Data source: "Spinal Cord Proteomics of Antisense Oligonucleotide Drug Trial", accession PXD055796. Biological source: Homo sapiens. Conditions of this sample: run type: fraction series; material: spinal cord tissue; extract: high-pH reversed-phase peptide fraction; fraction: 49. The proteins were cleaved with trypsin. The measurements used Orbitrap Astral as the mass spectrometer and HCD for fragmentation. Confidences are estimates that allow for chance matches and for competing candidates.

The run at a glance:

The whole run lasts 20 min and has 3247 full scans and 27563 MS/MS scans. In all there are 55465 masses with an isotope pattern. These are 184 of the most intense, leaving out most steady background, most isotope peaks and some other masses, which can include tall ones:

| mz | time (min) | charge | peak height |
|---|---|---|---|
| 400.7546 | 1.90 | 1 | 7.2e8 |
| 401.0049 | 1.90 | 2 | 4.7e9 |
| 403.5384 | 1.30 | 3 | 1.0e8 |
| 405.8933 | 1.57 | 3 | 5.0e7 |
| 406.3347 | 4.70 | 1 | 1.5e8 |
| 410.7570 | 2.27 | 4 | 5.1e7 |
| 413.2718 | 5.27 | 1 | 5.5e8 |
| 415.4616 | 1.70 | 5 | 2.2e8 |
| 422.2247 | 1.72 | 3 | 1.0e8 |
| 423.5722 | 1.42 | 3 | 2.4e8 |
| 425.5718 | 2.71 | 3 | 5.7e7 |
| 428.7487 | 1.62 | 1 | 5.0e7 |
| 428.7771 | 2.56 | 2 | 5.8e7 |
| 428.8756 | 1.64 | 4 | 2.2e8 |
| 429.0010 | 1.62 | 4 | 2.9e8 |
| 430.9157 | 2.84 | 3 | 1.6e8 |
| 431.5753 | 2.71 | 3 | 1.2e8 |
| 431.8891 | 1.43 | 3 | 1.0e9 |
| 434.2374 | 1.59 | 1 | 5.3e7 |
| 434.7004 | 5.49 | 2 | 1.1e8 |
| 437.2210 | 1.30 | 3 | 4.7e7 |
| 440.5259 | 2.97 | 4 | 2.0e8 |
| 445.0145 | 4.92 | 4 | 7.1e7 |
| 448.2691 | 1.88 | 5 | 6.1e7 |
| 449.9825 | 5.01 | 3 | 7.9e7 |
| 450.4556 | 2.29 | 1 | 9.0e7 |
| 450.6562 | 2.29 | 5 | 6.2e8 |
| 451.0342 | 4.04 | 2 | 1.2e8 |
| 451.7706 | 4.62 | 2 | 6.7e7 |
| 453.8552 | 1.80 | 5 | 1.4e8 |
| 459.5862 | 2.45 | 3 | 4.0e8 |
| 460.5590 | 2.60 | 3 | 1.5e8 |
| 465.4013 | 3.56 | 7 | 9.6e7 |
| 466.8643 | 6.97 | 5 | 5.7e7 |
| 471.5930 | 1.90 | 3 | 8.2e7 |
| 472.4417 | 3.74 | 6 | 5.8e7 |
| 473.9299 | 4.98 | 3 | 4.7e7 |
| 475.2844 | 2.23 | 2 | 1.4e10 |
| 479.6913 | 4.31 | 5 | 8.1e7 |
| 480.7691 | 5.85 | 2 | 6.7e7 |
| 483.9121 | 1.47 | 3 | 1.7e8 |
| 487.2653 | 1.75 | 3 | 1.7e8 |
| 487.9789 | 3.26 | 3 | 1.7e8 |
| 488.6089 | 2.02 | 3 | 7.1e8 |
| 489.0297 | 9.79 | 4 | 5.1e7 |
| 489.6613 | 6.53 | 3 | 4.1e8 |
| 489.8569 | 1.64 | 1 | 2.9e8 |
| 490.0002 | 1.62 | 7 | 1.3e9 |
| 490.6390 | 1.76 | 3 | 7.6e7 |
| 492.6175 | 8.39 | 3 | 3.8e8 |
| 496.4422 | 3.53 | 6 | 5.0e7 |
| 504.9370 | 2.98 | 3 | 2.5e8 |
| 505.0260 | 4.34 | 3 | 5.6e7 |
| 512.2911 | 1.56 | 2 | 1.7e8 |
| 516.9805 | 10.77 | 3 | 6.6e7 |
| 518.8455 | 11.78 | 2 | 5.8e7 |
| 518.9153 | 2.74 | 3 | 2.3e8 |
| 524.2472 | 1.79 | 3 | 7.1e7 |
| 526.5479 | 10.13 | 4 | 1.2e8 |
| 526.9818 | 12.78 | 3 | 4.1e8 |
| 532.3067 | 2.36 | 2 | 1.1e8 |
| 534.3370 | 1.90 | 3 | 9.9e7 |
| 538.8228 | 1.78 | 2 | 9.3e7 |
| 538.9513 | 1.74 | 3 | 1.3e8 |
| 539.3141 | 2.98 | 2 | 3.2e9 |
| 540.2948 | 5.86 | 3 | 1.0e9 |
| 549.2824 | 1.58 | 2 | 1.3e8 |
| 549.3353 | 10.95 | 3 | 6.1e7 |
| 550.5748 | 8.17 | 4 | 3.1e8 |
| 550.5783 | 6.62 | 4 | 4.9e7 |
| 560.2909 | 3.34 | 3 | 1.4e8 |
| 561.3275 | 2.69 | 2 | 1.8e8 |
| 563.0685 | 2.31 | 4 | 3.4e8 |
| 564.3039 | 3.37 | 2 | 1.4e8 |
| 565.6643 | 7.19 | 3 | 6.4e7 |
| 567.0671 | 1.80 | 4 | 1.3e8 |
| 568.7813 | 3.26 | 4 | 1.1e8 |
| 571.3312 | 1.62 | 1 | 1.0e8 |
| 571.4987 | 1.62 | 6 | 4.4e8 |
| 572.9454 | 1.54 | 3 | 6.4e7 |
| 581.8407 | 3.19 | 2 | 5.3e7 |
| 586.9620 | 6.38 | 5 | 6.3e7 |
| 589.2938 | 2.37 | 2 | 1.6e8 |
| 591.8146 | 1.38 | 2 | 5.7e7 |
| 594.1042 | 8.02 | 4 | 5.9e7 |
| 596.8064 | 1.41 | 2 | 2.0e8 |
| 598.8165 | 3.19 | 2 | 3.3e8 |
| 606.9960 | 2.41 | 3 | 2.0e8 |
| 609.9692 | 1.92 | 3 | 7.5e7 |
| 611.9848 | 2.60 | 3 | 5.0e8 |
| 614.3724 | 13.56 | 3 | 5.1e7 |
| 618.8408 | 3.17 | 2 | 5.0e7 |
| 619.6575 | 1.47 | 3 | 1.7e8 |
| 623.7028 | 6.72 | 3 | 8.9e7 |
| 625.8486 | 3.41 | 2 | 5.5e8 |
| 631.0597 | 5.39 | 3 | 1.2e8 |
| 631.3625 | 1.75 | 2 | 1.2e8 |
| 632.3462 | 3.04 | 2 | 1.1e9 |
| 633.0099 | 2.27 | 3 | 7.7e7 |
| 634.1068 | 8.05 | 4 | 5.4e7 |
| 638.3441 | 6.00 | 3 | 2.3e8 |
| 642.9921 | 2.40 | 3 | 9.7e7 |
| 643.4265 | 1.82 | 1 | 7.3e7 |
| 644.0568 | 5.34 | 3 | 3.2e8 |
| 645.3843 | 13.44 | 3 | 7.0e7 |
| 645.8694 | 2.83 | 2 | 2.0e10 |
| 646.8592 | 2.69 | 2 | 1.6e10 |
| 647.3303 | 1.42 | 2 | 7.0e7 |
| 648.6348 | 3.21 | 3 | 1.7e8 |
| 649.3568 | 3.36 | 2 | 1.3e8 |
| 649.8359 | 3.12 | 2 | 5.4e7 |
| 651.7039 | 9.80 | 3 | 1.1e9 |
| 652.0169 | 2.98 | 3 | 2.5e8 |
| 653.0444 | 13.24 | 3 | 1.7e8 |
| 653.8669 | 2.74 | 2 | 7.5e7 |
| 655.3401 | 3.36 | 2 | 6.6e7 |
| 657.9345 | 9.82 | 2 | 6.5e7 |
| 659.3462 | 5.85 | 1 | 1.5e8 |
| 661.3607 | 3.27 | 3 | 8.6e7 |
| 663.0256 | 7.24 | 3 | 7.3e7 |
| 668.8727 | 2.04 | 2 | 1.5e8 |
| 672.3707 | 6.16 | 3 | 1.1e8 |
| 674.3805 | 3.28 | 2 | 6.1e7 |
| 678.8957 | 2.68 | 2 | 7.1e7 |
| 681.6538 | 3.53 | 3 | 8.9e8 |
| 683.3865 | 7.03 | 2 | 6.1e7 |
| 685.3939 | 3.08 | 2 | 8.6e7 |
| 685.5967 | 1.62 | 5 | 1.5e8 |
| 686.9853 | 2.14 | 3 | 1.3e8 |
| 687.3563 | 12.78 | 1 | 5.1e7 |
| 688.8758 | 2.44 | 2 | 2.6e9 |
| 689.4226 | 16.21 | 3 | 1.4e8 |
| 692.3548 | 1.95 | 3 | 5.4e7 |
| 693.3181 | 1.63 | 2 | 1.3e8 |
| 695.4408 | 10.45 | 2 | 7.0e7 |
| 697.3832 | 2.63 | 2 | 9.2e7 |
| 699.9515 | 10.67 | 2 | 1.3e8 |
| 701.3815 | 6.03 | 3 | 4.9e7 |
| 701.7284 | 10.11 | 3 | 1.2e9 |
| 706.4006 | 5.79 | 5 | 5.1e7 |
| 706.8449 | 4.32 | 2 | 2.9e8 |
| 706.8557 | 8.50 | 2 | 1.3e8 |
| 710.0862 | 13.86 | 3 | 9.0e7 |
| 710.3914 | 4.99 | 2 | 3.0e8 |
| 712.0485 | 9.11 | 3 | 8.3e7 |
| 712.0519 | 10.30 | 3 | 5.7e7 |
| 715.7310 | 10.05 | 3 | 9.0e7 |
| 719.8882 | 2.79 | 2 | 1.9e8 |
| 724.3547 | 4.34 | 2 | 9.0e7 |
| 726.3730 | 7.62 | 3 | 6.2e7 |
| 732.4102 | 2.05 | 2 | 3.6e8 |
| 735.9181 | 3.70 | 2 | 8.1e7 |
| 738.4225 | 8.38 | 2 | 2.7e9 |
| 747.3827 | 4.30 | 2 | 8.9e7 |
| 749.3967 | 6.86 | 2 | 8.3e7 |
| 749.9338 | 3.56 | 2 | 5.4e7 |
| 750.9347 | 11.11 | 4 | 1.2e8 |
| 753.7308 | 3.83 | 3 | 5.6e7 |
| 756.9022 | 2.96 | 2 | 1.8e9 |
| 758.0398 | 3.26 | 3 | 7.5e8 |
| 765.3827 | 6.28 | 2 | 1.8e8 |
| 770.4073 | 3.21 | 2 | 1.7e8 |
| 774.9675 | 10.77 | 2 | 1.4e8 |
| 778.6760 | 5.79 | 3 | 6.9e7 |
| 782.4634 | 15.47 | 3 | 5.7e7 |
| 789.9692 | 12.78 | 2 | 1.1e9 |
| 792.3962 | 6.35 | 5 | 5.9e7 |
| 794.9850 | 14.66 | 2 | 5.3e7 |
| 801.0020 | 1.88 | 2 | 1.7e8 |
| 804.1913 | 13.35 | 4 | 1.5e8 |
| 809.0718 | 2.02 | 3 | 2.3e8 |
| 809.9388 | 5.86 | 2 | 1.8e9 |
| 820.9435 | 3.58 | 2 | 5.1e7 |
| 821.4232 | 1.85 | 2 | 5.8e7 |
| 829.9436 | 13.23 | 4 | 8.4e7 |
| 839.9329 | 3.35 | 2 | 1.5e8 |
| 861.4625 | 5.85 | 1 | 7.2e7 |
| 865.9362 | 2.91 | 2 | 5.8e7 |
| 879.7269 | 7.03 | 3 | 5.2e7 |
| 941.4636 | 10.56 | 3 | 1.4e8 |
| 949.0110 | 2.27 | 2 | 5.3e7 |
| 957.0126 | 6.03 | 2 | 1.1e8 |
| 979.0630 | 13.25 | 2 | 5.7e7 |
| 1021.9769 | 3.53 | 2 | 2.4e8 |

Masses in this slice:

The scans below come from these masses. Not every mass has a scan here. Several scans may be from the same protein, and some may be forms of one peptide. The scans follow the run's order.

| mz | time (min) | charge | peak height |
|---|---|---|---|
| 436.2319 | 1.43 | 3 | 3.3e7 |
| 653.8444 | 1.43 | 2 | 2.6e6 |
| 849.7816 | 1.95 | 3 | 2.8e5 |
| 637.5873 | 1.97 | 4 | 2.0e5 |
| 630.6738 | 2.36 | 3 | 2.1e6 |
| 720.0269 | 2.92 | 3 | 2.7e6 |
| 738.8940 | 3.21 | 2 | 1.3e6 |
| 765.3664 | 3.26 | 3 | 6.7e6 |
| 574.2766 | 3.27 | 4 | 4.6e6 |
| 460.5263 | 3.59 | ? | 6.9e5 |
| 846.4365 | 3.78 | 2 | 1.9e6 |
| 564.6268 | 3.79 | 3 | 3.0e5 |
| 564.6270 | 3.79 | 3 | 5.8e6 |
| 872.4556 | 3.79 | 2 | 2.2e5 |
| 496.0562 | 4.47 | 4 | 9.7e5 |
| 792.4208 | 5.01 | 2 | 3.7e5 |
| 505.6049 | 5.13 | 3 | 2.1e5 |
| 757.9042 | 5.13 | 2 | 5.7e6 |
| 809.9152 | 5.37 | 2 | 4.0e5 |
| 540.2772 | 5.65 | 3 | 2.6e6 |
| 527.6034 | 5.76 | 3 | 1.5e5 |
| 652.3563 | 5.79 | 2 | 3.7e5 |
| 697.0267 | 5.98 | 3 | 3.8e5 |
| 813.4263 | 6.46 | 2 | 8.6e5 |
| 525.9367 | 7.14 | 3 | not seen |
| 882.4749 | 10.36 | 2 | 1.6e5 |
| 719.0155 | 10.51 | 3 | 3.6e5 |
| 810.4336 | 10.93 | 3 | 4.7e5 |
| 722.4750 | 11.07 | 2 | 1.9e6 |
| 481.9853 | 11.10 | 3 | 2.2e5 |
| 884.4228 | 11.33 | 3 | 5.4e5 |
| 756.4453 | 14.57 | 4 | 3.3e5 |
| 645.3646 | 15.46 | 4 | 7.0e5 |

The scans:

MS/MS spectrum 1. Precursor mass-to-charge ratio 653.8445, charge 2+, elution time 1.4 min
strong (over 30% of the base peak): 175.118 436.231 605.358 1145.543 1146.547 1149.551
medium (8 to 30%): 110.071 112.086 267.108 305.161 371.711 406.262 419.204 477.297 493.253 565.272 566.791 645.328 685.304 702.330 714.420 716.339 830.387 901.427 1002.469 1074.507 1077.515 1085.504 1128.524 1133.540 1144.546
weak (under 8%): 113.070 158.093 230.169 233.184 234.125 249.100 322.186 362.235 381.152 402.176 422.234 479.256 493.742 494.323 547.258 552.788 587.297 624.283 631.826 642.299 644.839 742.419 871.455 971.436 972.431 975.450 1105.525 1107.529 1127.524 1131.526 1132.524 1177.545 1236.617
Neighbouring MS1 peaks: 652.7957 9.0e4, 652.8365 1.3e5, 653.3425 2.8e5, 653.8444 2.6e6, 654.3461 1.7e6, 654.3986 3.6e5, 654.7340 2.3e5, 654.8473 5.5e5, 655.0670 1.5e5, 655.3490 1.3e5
Matches:
1. (tmtpro)-TAQHENFR | very high
Protein: Ubiquitin carboxyl-terminal hydrolase isozyme L1 (UCHL1, P09936)
Peak identities:
mz,ion
110.071,imm. H
112.086,imm. R-NH3
158.093,y1-NH3
175.118,y1
305.161,y2-NH3
322.186,y2
371.711,b4²⁺
381.152,internal HEN
406.262,b1
419.204,y3-NH3
436.231,y3
477.297,b2
493.253,b6²⁺
547.258,y4-H2O
565.272,y4
566.791,b7²⁺
605.358,b3
644.839,parent-H2O²⁺
645.328,parent-NH3²⁺
685.304,y5-NH3
702.330,y5
714.420,a4
742.419,b4
830.387,y6
871.455,b5
901.427,y7

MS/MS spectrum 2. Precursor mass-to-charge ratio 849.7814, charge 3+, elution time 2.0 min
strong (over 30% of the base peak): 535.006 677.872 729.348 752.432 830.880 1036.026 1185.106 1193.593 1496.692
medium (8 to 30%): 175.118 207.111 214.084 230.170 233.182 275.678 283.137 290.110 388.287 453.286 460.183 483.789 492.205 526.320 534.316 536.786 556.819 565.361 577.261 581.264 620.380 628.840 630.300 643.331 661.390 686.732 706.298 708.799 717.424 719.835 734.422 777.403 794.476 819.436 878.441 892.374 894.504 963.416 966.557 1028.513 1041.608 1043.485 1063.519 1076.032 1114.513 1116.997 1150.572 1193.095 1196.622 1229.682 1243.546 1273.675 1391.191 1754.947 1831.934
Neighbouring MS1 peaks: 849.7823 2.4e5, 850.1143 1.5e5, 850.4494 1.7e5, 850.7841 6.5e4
Matches:
1. (tmtpro)-GAEGK(tmtpro)PGVEAGQEPAEAGER | high
Protein: Next to BRCA1 gene 1 protein (NBR1, Q14596)
Peak identities:
mz,ion
175.118,y1
526.320,b5²⁺
534.316,a3
717.424,b9²⁺
729.348,y7
1043.485,y10
1114.513,y11
1243.546,y12
1496.692,y15

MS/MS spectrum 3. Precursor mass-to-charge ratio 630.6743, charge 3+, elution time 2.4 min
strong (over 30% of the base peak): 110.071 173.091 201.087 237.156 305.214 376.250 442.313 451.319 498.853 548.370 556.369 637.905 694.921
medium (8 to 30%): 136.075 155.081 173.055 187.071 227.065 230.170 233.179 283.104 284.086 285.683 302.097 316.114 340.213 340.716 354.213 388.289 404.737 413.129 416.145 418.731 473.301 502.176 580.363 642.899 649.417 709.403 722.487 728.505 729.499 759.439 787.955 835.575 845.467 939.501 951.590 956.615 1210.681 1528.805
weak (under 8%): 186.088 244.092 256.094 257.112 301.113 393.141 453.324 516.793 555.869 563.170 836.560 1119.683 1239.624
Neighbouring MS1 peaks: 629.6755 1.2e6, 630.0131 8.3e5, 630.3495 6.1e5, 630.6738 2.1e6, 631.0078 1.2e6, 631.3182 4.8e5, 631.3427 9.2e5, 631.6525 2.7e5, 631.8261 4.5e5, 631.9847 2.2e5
Matches:
1. AEDGENYDIK(tmtpro)K(tmtpro) | very high
Protein: Tubulin-specific chaperone A (TBCA, O75347)
Peak identities:
mz,ion
136.075,imm. Y
173.055,internal DG
173.091,a2
187.071,internal GE
201.087,b2
244.092,internal EN
283.104,internal GEN-H2O
284.086,internal EDG-H2O
301.113,internal GEN
302.097,internal EDG
305.214,cleaved tag
316.114,b3
393.141,internal NYD
442.313,y2²⁺
451.319,y1
498.853,y3²⁺
502.176,b5
556.369,y4²⁺
637.905,y5²⁺
694.921,y6²⁺
759.439,y7²⁺
787.955,y8²⁺
845.467,y9²⁺

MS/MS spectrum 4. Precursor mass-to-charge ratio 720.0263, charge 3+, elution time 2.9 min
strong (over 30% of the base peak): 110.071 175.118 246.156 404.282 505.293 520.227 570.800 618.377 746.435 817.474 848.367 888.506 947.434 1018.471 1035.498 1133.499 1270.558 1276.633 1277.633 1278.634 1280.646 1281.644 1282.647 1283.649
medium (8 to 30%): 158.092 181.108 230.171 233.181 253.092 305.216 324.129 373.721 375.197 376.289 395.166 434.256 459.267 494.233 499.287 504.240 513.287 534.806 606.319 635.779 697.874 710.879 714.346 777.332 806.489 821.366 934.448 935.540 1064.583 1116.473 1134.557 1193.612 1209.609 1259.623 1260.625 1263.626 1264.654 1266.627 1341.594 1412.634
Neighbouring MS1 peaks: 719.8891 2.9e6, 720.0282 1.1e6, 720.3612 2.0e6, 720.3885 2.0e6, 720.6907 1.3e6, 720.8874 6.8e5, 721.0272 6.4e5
Matches:
1. (tmtpro)-EAIQAAHDAVAQEGQC(cam)R | very high
Protein: Ubiquitin carboxyl-terminal hydrolase isozyme L1 (UCHL1, P09936)
Peak identities:
mz,ion
110.071,imm. H
158.092,y1-NH3
175.118,y1
253.092,internal HD
305.216,cleaved tag
324.129,internal AHD
395.166,internal AAHD
434.256,b1
505.293,b2
513.287,b7²⁺
520.227,y4
570.800,b8²⁺
606.319,b9²⁺
618.377,b3
635.779,y11²⁺
714.346,parent-NH3³⁺
746.435,b4
777.332,y6
817.474,b5
848.367,y7
888.506,b6
947.434,y8
1018.471,y9
1116.473,y10-NH3
1133.499,y10
1193.612,b9-H2O
1270.558,y11
1341.594,y12
1412.634,y13

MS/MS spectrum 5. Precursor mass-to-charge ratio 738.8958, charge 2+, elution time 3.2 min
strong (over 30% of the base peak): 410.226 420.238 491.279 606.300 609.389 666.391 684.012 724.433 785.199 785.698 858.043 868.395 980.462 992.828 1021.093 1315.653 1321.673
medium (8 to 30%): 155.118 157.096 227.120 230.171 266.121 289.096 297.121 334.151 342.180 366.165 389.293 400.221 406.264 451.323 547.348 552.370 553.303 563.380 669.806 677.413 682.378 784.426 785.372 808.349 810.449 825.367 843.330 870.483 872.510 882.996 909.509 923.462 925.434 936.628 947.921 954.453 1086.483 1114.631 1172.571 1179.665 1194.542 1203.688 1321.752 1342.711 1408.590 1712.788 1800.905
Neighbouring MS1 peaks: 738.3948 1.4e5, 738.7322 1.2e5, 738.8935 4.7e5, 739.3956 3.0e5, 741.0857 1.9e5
Matches:
1. (tmtpro)-DADFN(deam)GTK(tmtpro) | very high
Protein: Myosin-11 (MYH11, P35749)
Peak identities:
mz,ion
420.238,b1
451.323,y1
491.279,b2
552.370,y2
606.300,b3
609.389,y3
868.395,b5
925.434,b6

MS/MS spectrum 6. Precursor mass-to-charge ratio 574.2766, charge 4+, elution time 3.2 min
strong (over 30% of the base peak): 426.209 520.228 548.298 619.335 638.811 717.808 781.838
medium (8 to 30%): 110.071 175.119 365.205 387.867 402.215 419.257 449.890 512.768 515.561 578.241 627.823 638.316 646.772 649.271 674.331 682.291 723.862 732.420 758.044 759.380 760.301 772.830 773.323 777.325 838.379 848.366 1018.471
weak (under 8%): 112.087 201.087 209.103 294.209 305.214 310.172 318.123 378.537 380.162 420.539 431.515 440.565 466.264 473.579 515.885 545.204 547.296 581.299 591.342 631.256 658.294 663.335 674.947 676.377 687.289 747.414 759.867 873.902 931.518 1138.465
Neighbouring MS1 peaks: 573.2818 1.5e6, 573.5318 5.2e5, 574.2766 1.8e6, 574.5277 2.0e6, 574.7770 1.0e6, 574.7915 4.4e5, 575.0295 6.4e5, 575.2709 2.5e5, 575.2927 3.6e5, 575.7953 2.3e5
Compared with scan 4, the neutral mass is about 136.02 Da heavier. The peaks in common include scan 4's y1, y4, y6, y7 and y9. Shifted by that mass, divided by the ion's charge: that scan's b8²⁺ to 638.811 (b9²⁺ here), b9²⁺ to 674.331 (b10²⁺ here).
Matches:
1. (tmtpro)-NEAIQAAHDAVAQEGQC(cam)R plus a sodium ion in place of a proton (+21.982 Da), site not determined | high
Protein: Ubiquitin carboxyl-terminal hydrolase isozyme L1 (UCHL1, P09936)
Peak identities:
mz,ion
110.071,imm. H
112.087,imm. R-NH3
175.119,y1
201.087,internal EA
209.103,internal AH
305.214,cleaved tag
318.123,y2-NH3
380.162,y6-H2O²⁺
419.257,b1
431.515,y11³⁺
520.228,y4
548.298,b2
578.241,y10²⁺
591.342,a3
619.335,b3
631.256,y5-H2O
638.811,b9²⁺
646.772,y11²⁺
649.271,y5
674.331,b10²⁺
682.291,y12²⁺
717.808,y13²⁺
723.862,b11²⁺
732.420,b4
759.380,b12²⁺
760.301,y6-NH3
772.830,y14-H2O²⁺
773.323,y14-NH3²⁺
777.325,y6
781.838,y14²⁺
838.379,y15²⁺
848.366,y7
873.902,y16²⁺
931.518,b6
1018.471,y9

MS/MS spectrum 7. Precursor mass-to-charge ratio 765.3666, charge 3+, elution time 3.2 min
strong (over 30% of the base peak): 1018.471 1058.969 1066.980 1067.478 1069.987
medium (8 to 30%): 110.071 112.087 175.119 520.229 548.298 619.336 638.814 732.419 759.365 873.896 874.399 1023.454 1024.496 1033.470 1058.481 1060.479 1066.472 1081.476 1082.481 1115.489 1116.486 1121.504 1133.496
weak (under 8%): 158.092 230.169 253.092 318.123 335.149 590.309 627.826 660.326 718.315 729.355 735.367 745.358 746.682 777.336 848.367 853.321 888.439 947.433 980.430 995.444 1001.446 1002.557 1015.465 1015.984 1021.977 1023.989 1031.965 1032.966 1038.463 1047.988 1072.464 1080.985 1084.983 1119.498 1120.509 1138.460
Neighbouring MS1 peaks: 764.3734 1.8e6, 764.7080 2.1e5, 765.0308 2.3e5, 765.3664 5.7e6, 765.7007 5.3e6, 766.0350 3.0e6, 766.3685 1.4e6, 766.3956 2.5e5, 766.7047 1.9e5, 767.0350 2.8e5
The same neutral mass as scan 6, in a different charge state and at about the same time. Shared peaks include that scan's b4, b9²⁺, y1, y4, y6, y7, y9 and y16²⁺.
Matches:
1. (tmtpro)-NEAIQAAHDAVAQEGQC(cam)R + a sodium ion in place of a proton (+21.982 Da) (site open) | high
Protein: Ubiquitin carboxyl-terminal hydrolase isozyme L1 (UCHL1, P09936)
Peak identities:
mz,ion
110.071,imm. H
112.087,imm. R-NH3
158.092,y1-NH3
175.119,y1
318.123,y2-NH3
335.149,y2
520.229,y4
548.298,b2
619.336,b3
638.814,b9²⁺
732.419,b4
759.365,parent-H2O³⁺
777.336,y6
848.367,y7
873.896,y16²⁺
874.399,y16²⁺ iso1
947.433,y8
1001.446,y9-NH3
1002.557,b7
1018.471,y9
1138.460,y10-NH3

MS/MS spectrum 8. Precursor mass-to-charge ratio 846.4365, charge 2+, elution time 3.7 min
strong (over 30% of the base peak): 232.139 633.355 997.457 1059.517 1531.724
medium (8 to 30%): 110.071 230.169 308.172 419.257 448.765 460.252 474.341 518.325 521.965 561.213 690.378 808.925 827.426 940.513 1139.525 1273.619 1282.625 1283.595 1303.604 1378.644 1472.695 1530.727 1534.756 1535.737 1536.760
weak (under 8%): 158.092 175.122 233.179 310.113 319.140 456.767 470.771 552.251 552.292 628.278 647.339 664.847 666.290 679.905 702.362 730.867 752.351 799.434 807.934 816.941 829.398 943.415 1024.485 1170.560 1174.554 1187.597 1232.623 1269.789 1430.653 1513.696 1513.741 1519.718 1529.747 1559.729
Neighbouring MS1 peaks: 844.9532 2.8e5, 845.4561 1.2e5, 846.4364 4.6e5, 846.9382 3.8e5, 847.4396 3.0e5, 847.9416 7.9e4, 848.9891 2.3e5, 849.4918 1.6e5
Matches:
1. (tmtpro)-NVDGHLYELDGR | very high
Protein: Ubiquitin carboxyl-terminal hydrolase isozyme L1 (UCHL1, P09936)
Peak identities:
mz,ion
110.071,imm. H
158.092,y1-NH3
175.122,y1
232.139,y2
308.172,internal GHL
310.113,internal DGH
419.257,b1
460.252,y4
470.771,b6²⁺
518.325,b2
552.292,b7²⁺
633.355,b3
664.847,b9-NH3²⁺
690.378,b4
730.867,b10²⁺
752.351,y6
799.434,a5
827.426,b5
940.513,b6
1059.517,y9
1174.554,y10
1232.623,b8
1273.619,y11

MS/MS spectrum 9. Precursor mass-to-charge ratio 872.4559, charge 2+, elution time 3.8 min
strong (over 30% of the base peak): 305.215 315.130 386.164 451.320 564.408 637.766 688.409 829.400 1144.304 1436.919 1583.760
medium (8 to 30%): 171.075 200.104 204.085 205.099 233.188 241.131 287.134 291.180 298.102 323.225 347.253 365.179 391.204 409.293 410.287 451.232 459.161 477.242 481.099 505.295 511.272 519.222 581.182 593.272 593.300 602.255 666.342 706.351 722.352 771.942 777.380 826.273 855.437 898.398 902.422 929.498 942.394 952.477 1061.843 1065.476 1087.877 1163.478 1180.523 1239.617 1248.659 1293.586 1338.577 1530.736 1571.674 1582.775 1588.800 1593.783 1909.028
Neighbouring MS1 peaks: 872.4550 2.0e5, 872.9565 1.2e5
Matches:
1. (tmtpro)-AED(-h2o)GENYDIK(tmtpro) | very low
2. (tmtpro)-AEDGE(-h2o)NYDIK(tmtpro) | very low
These differ only in where the modification sits.
Protein: Tubulin-specific chaperone A (TBCA, O75347), if the peptide is right
Peak identities (top candidate):
mz,ion
305.215,cleaved tag
451.320,y1
505.295,b2
564.408,y2
902.422,b6
1065.476,b7
1163.478,b8-NH3
1180.523,b8
1239.617,y8
1293.586,b9

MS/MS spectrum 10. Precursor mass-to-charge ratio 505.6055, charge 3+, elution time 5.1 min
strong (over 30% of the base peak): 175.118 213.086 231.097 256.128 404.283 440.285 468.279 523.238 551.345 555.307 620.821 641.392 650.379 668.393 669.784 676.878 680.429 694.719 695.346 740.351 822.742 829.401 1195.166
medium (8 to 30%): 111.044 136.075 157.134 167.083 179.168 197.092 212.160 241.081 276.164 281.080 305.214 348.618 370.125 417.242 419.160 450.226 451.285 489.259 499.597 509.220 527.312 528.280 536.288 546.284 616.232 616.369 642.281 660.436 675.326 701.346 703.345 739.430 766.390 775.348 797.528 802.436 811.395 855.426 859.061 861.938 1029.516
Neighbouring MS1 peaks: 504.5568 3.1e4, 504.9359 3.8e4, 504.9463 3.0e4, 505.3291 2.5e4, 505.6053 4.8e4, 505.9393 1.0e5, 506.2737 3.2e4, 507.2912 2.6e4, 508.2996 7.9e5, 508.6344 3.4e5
Matches:
1. (tmtpro)-YSLATEEIER | very high
Protein: TBC1 domain family member 9B (TBC1D9B, Q66K14)
Peak identities:
mz,ion
136.075,imm. Y
175.118,y1
305.214,cleaved tag
417.242,y3
440.285,a1
468.279,b1
499.597,parent-H2O³⁺
527.312,a2
528.280,y4-H2O
546.284,y4
555.307,b2
650.379,b3-H2O
668.393,b3
675.326,y5
739.430,b4
829.401,y7-H2O
1029.516,y9-H2O

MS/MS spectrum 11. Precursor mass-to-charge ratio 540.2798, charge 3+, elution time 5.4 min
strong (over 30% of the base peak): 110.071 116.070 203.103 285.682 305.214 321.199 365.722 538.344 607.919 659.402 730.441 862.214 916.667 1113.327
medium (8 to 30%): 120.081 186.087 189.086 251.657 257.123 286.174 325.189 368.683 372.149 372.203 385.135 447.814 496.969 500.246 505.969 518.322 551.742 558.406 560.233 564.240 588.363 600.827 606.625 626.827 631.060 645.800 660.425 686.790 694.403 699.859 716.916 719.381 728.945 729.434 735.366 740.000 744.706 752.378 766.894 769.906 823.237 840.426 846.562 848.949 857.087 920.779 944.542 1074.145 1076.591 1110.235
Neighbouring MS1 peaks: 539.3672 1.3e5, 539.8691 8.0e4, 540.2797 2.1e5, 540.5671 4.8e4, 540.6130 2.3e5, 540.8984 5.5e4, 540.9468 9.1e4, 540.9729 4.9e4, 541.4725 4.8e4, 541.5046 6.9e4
Matches:
1. (tmtpro)-PVSAAVDANASESP | high
Protein: Golgi reassembly-stacking protein 2 (GORASP2, Q9H8Y8)
Peak identities:
mz,ion
116.070,y1
203.103,y2
257.123,internal ANA
305.214,cleaved tag
372.149,internal DANA
588.363,b3
659.402,b4
730.441,b5
944.542,b7

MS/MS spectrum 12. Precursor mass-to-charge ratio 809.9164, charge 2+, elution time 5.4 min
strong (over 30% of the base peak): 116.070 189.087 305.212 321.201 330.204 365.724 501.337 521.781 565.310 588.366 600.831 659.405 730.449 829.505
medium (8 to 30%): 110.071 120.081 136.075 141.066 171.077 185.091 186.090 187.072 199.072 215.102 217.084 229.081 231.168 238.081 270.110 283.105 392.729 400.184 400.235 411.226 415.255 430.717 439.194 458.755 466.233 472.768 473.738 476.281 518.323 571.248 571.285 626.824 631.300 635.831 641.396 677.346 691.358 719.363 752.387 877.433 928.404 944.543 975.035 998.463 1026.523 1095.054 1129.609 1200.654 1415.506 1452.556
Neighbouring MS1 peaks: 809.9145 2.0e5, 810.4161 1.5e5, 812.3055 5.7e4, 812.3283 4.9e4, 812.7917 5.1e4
Same neutral mass as scan 11, in a different charge state and at about the same time. Recurring here: scan 11's b3, b4, b5, b7 and y1.
Matches:
1. (tmtpro)-PVSAAVDANASESP | very high
Protein: Golgi reassembly-stacking protein 2 (GORASP2, Q9H8Y8)
Peak identities:
mz,ion
116.070,y1
185.091,y2-H2O
305.212,cleaved tag
400.184,internal VDAN
501.337,b2
588.366,b3
641.396,b4-H2O
659.405,b4
730.449,b5
829.505,b6
944.543,b7
1129.609,b9
1200.654,b10

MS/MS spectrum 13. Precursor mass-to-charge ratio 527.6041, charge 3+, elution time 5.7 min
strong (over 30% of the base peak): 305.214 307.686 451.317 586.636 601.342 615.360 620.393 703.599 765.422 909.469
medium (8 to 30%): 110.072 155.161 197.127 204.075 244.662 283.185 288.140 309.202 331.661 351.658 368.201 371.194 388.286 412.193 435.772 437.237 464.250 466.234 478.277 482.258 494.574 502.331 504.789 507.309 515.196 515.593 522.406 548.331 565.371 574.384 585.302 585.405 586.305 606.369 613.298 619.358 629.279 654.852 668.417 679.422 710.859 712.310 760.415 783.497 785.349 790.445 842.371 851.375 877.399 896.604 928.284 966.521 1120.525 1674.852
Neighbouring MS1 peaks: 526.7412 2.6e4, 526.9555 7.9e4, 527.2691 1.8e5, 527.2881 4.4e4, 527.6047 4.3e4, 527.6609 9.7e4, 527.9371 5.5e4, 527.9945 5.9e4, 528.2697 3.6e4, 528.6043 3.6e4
Matches:
1. (ac)-M(ox)EINPEMLNK(tmtpro) | very low
2. (ac)-MEINPEM(ox)LNK(tmtpro) | very low
These differ only in where the modification sits.
Protein: Ubiquitin carboxyl-terminal hydrolase isozyme L1 (UCHL1, P09936), if the peptide is right
Peak identities (top candidate):
mz,ion
283.185,y2²⁺
305.214,cleaved tag
451.317,y1
548.331,y2-NH3
565.371,y2

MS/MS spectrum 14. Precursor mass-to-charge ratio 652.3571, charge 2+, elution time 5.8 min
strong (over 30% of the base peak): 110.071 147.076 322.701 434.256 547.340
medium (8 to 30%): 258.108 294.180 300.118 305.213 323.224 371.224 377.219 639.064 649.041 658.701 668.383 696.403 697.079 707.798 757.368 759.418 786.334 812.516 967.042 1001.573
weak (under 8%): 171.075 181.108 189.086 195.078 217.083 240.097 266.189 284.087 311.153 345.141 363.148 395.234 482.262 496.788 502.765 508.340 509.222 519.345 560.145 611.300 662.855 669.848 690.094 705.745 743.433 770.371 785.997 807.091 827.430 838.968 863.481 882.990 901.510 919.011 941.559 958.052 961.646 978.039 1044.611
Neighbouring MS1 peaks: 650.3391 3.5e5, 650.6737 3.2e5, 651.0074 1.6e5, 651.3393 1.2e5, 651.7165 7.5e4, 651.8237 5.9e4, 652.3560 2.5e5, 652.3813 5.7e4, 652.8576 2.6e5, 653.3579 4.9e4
Matches:
1. (tmtpro)-ELPPVTSEQ | high
Protein: Solute carrier family 2, facilitated glucose transporter member 5 (SLC2A5, P22732)
Peak identities:
mz,ion
147.076,y1
258.108,y2-H2O
294.180,internal PPV
305.213,cleaved tag
345.141,y3-H2O
363.148,y3
434.256,b1
482.262,internal PPVTS
519.345,a2
547.340,b2
611.300,internal PPVTSE
757.368,y7
941.559,b6

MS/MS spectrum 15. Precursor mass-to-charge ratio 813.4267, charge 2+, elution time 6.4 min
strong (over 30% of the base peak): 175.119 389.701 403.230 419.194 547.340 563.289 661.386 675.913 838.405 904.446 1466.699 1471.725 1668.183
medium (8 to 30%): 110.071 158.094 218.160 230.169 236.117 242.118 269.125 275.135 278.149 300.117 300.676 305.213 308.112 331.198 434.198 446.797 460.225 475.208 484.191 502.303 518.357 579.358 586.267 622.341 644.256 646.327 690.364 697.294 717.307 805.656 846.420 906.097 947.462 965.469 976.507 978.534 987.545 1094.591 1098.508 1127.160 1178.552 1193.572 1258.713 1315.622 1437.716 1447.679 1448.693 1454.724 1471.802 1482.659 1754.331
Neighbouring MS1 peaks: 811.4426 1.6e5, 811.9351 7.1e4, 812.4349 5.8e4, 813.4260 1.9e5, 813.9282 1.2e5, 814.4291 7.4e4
Matches: no reliable match

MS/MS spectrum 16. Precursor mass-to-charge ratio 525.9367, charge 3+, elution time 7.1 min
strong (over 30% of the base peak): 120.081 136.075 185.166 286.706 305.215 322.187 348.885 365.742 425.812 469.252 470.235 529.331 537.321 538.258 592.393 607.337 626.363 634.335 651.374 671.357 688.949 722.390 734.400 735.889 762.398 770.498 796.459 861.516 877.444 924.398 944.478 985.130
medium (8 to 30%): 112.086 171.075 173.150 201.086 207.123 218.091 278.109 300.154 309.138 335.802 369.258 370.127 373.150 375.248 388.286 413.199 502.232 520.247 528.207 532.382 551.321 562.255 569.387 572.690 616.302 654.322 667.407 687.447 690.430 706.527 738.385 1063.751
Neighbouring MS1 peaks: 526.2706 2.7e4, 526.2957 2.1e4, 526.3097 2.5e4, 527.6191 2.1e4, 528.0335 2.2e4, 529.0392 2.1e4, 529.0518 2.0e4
Matches:
1. (tmtpro)-VDDQIYSEFR | high
Protein: Protein PBDC1 (PBDC1, Q9BVG4)
Peak identities:
mz,ion
112.086,imm. R-NH3
120.081,imm. F
136.075,imm. Y
305.215,cleaved tag
322.187,y2
520.247,y4-H2O
538.258,y4
634.335,b3
734.400,a4
762.398,b4

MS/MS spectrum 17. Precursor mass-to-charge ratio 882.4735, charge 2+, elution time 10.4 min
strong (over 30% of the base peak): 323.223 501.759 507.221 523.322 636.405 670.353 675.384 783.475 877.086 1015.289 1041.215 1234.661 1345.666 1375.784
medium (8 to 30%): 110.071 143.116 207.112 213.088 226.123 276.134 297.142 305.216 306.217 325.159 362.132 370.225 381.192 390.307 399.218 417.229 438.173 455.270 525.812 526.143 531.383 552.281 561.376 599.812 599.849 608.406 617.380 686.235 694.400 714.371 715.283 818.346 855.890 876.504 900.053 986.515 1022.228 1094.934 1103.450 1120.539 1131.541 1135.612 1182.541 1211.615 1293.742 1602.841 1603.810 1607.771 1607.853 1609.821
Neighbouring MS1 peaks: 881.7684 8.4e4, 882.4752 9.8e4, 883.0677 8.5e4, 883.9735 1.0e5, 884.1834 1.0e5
Matches: unknown

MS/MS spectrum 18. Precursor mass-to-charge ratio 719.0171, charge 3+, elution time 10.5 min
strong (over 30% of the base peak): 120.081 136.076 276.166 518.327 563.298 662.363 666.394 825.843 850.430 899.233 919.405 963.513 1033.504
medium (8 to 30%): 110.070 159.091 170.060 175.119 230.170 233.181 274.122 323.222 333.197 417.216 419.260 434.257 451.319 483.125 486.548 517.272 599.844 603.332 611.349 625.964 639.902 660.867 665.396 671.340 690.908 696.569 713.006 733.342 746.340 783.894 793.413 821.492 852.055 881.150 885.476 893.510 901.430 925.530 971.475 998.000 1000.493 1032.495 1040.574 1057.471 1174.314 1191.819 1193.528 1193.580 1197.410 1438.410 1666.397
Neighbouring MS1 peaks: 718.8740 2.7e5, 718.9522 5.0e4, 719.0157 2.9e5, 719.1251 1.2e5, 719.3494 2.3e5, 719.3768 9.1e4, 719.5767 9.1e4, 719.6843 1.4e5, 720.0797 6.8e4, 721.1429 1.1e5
Matches:
1. (tmtpro)-EEVMGLC(cam)IGELNDDTR | very high
Protein: Lys-63-specific deubiquitinase BRCC36 (BRCC3, P46736)
Peak identities:
mz,ion
175.119,y1
276.166,y2
434.257,b1
563.298,b2
662.363,b3
713.006,parent-H2O³⁺
733.342,y6
793.413,b4
850.430,b5
919.405,y8
963.513,b6
1032.495,y9
1033.504,y9 iso1

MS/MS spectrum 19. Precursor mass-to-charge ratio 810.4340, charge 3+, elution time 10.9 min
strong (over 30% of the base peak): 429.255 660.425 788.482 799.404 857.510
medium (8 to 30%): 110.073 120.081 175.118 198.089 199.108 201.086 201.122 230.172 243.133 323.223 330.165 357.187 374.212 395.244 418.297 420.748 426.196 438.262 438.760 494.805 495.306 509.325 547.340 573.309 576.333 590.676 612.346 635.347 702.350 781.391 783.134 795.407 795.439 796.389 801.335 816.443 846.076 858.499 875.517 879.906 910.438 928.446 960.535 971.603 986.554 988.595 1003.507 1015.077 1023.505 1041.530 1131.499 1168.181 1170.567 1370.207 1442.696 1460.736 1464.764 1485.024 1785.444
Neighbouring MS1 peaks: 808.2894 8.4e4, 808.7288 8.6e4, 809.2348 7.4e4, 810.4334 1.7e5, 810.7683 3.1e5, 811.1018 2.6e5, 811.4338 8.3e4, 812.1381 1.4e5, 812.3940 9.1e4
Matches:
1. (tmtpro)-LELQSLEAAEIEPEAQAQR | very high
Protein: Serine/threonine-protein kinase 11-interacting protein (STK11IP, Q8N1F8)
Peak identities:
mz,ion
175.118,y1
201.086,internal EA
201.122,internal SL
243.133,internal EL
330.165,internal SLE
357.187,y3-NH3
374.212,y3
418.297,b1
426.196,internal PEAQ
547.340,b2
573.309,y5
660.425,b3
702.350,y6
781.391,y7-H2O
788.482,b4
799.404,y7
857.510,b5-H2O
875.517,b5
910.438,y8-H2O
928.446,y8
988.595,b6
1041.530,y9
1170.567,y10

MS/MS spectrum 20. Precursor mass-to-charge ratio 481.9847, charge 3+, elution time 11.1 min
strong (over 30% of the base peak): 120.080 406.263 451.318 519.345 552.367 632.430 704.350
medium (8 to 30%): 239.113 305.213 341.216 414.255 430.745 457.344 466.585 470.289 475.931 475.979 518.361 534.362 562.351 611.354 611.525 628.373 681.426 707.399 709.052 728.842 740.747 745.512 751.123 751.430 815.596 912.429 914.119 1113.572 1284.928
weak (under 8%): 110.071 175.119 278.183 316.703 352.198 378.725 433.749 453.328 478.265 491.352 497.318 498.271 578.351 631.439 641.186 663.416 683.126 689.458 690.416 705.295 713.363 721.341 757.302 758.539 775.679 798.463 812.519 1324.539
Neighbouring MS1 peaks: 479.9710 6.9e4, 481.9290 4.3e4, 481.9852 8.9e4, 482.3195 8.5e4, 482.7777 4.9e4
Matches:
1. (tmtpro)-TIILFTK(tmtpro) | very high
Protein: Importin-11 (IPO11, Q9UI26)
Peak identities:
mz,ion
120.080,imm. F
305.213,cleaved tag
341.216,y3-H2O²⁺
406.263,b1
451.318,y1
475.979,parent-H2O³⁺
491.352,a2
519.345,b2
552.367,y2
632.430,b3
681.426,y3-H2O
745.512,b4
812.519,y4

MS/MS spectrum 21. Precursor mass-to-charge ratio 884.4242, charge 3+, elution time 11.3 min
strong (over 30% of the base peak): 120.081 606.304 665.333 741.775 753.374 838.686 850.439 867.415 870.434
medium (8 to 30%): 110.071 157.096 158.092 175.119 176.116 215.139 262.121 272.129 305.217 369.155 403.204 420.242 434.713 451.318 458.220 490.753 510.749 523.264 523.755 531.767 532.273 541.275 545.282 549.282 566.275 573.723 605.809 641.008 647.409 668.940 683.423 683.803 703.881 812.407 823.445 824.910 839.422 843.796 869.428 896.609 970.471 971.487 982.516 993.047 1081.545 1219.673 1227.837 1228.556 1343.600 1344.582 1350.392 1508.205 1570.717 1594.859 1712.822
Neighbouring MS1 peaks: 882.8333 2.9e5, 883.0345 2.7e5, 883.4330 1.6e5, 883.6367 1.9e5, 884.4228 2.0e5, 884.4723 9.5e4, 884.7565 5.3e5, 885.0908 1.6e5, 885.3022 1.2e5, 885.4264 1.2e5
Matches:
1. (tmtpro)-DEGFNITAGVDEETGFVYGGNR | very high
Protein: Glycogen debranching enzyme (AGL, P35573)
Peak identities:
mz,ion
120.081,imm. F
157.096,internal GV
158.092,y1-NH3
175.119,y1
215.139,internal IT
403.204,y4
420.242,b1
549.282,b2
606.304,b3
665.333,y6
753.374,b4
812.407,y7
839.422,a5
867.415,b5
869.428,y8
970.471,y9
1081.545,b7
1228.556,y11
1570.717,y15

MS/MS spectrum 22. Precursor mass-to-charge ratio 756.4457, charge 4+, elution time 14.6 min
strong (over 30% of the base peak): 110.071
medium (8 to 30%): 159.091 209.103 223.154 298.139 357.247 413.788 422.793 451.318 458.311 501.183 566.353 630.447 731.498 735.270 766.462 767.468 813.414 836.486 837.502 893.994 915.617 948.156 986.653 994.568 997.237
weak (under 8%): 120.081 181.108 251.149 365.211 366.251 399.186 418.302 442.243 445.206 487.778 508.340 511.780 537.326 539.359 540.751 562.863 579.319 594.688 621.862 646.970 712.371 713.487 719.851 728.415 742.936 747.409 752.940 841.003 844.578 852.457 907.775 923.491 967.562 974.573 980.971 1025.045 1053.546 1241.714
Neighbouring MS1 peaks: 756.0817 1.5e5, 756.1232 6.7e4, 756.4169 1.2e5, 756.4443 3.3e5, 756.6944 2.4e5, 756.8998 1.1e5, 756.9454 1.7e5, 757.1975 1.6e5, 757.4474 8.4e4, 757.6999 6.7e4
Matches:
1. (tmtpro)-LLVTLAAHLPAEFTPAVHASLDK(tmtpro) | very high
Protein: Hemoglobin subunit alpha (HBA1, P69905) (or a close relative)
Peak identities:
mz,ion
110.071,imm. H
120.081,imm. F
181.108,internal AH-CO
209.103,internal AH
223.154,internal HL-CO
251.149,internal HL
298.139,internal PAE
418.302,b1
445.206,internal PAEF
451.318,y1
487.778,y6²⁺
537.326,y7²⁺
566.353,y2
630.447,b3
713.487,b4-H2O
731.498,b4
766.462,y4
767.468,b12²⁺
837.502,y5
841.003,b13²⁺
844.578,b5
893.994,y14²⁺
915.617,b6
974.573,y6
986.653,b7
1241.714,y9

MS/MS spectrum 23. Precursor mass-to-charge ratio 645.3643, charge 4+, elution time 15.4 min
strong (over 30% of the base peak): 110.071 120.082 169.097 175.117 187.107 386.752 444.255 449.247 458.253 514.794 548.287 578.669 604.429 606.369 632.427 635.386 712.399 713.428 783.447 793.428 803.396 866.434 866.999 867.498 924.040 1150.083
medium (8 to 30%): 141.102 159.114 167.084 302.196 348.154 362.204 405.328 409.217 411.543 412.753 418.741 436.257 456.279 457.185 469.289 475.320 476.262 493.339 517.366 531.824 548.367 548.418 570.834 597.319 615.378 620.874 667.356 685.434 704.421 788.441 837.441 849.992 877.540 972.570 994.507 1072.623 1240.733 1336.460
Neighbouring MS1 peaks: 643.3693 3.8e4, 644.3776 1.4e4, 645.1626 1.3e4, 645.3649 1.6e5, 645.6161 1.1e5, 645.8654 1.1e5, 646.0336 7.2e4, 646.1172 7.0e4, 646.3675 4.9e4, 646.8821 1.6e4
Matches:
1. (tmtpro)-LLSHC(cam)LLVTLAAHLPAEFTPA | moderate
Protein: Hemoglobin subunit alpha (HBA1, P69905) (or a close relative), if the peptide is right
Peak identities:
mz,ion
110.071,imm. H
120.082,imm. F
169.097,y2-H2O
187.107,y2
348.154,internal AEF
449.247,b5-H2O²⁺
458.253,b5²⁺
514.794,b6²⁺
578.669,b13³⁺
620.874,b8²⁺
867.498,b13²⁺
924.040,b14²⁺
972.570,b15²⁺
1240.733,b8

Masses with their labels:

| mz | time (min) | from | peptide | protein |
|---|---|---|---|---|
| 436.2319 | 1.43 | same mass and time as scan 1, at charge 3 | (tmtpro)-TAQHENFR | UCHL1 |
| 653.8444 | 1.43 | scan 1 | (tmtpro)-TAQHENFR | UCHL1 |
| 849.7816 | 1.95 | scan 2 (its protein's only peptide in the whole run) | (tmtpro)-GAEGK(tmtpro)PGVEAGQEPAEAGER | NBR1 (rests on one peptide) |
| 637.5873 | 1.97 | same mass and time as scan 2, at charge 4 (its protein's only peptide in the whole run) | (tmtpro)-GAEGK(tmtpro)PGVEAGQEPAEAGER | NBR1 (rests on one peptide) |
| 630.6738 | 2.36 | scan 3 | AEDGENYDIK(tmtpro)K(tmtpro) | TBCA |
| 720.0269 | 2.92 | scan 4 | (tmtpro)-EAIQAAHDAVAQEGQC(cam)R | UCHL1 |
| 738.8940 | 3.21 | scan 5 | (tmtpro)-DADFN(deam)GTK(tmtpro) | MYH11 |
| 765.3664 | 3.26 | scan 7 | (tmtpro)-NEAIQAAHDAVAQEGQC(cam)R + a sodium ion in place of a proton (+21.982 Da) (site open) | UCHL1 |
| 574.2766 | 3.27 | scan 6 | (tmtpro)-NEAIQAAHDAVAQEGQC(cam)R and a sodium ion in place of a proton (+21.982 Da), position not fixed by the fragments | UCHL1 |
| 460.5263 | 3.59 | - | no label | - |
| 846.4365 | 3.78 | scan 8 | (tmtpro)-NVDGHLYELDGR | UCHL1 |
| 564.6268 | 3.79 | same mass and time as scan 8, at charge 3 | (tmtpro)-NVDGHLYELDGR | UCHL1 |
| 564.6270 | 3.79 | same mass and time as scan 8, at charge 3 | (tmtpro)-NVDGHLYELDGR | UCHL1 |
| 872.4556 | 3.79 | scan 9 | (tmtpro)-AED(-h2o)GENYDIK(tmtpro) (only a guess) | TBCA, if the peptide is right |
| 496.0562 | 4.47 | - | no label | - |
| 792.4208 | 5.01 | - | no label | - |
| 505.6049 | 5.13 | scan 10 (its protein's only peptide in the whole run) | (tmtpro)-YSLATEEIER | TBC1D9B (rests on one peptide) |
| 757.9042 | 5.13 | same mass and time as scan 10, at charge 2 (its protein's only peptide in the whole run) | (tmtpro)-YSLATEEIER | TBC1D9B (rests on one peptide) |
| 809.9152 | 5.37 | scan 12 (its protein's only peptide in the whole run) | (tmtpro)-PVSAAVDANASESP | GORASP2 (rests on one peptide) |
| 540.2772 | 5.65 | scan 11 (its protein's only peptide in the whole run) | (tmtpro)-PVSAAVDANASESP | GORASP2 (rests on one peptide) |
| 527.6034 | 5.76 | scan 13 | (ac)-M(ox)EINPEMLNK(tmtpro) (only a guess) | UCHL1, if the peptide is right |
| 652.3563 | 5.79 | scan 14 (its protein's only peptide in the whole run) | (tmtpro)-ELPPVTSEQ | SLC2A5 (rests on one peptide) |
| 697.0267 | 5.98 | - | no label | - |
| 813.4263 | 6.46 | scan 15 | no label | - |
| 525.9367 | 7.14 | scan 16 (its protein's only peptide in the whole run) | (tmtpro)-VDDQIYSEFR | PBDC1 (rests on one peptide) |
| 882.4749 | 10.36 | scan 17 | no label | - |
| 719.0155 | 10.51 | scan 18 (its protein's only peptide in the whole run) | (tmtpro)-EEVMGLC(cam)IGELNDDTR | BRCC3 (rests on one peptide) |
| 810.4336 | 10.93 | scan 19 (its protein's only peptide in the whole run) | (tmtpro)-LELQSLEAAEIEPEAQAQR | STK11IP (rests on one peptide) |
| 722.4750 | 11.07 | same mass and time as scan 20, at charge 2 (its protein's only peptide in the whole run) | (tmtpro)-TIILFTK(tmtpro) | IPO11 (rests on one peptide) |
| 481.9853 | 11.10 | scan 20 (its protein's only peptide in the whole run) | (tmtpro)-TIILFTK(tmtpro) | IPO11 (rests on one peptide) |
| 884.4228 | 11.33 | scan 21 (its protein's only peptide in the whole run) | (tmtpro)-DEGFNITAGVDEETGFVYGGNR | AGL (rests on one peptide) |
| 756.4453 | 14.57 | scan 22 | (tmtpro)-LLVTLAAHLPAEFTPAVHASLDK(tmtpro) | HBA1 (or a close relative) |
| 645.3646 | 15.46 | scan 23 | (tmtpro)-LLSHC(cam)LLVTLAAHLPAEFTPA (uncertain) | HBA1 (or a close relative), if the peptide is right |

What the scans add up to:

- Scans 1, 4, 6, 7 and 8: 4 peptides of Ubiquitin carboxyl-terminal hydrolase isozyme L1 (UCHL1, P09936). These scans cover residues 56-63, 136-153 and 167-178 of its 223 residues. Scan 13 may belong here too.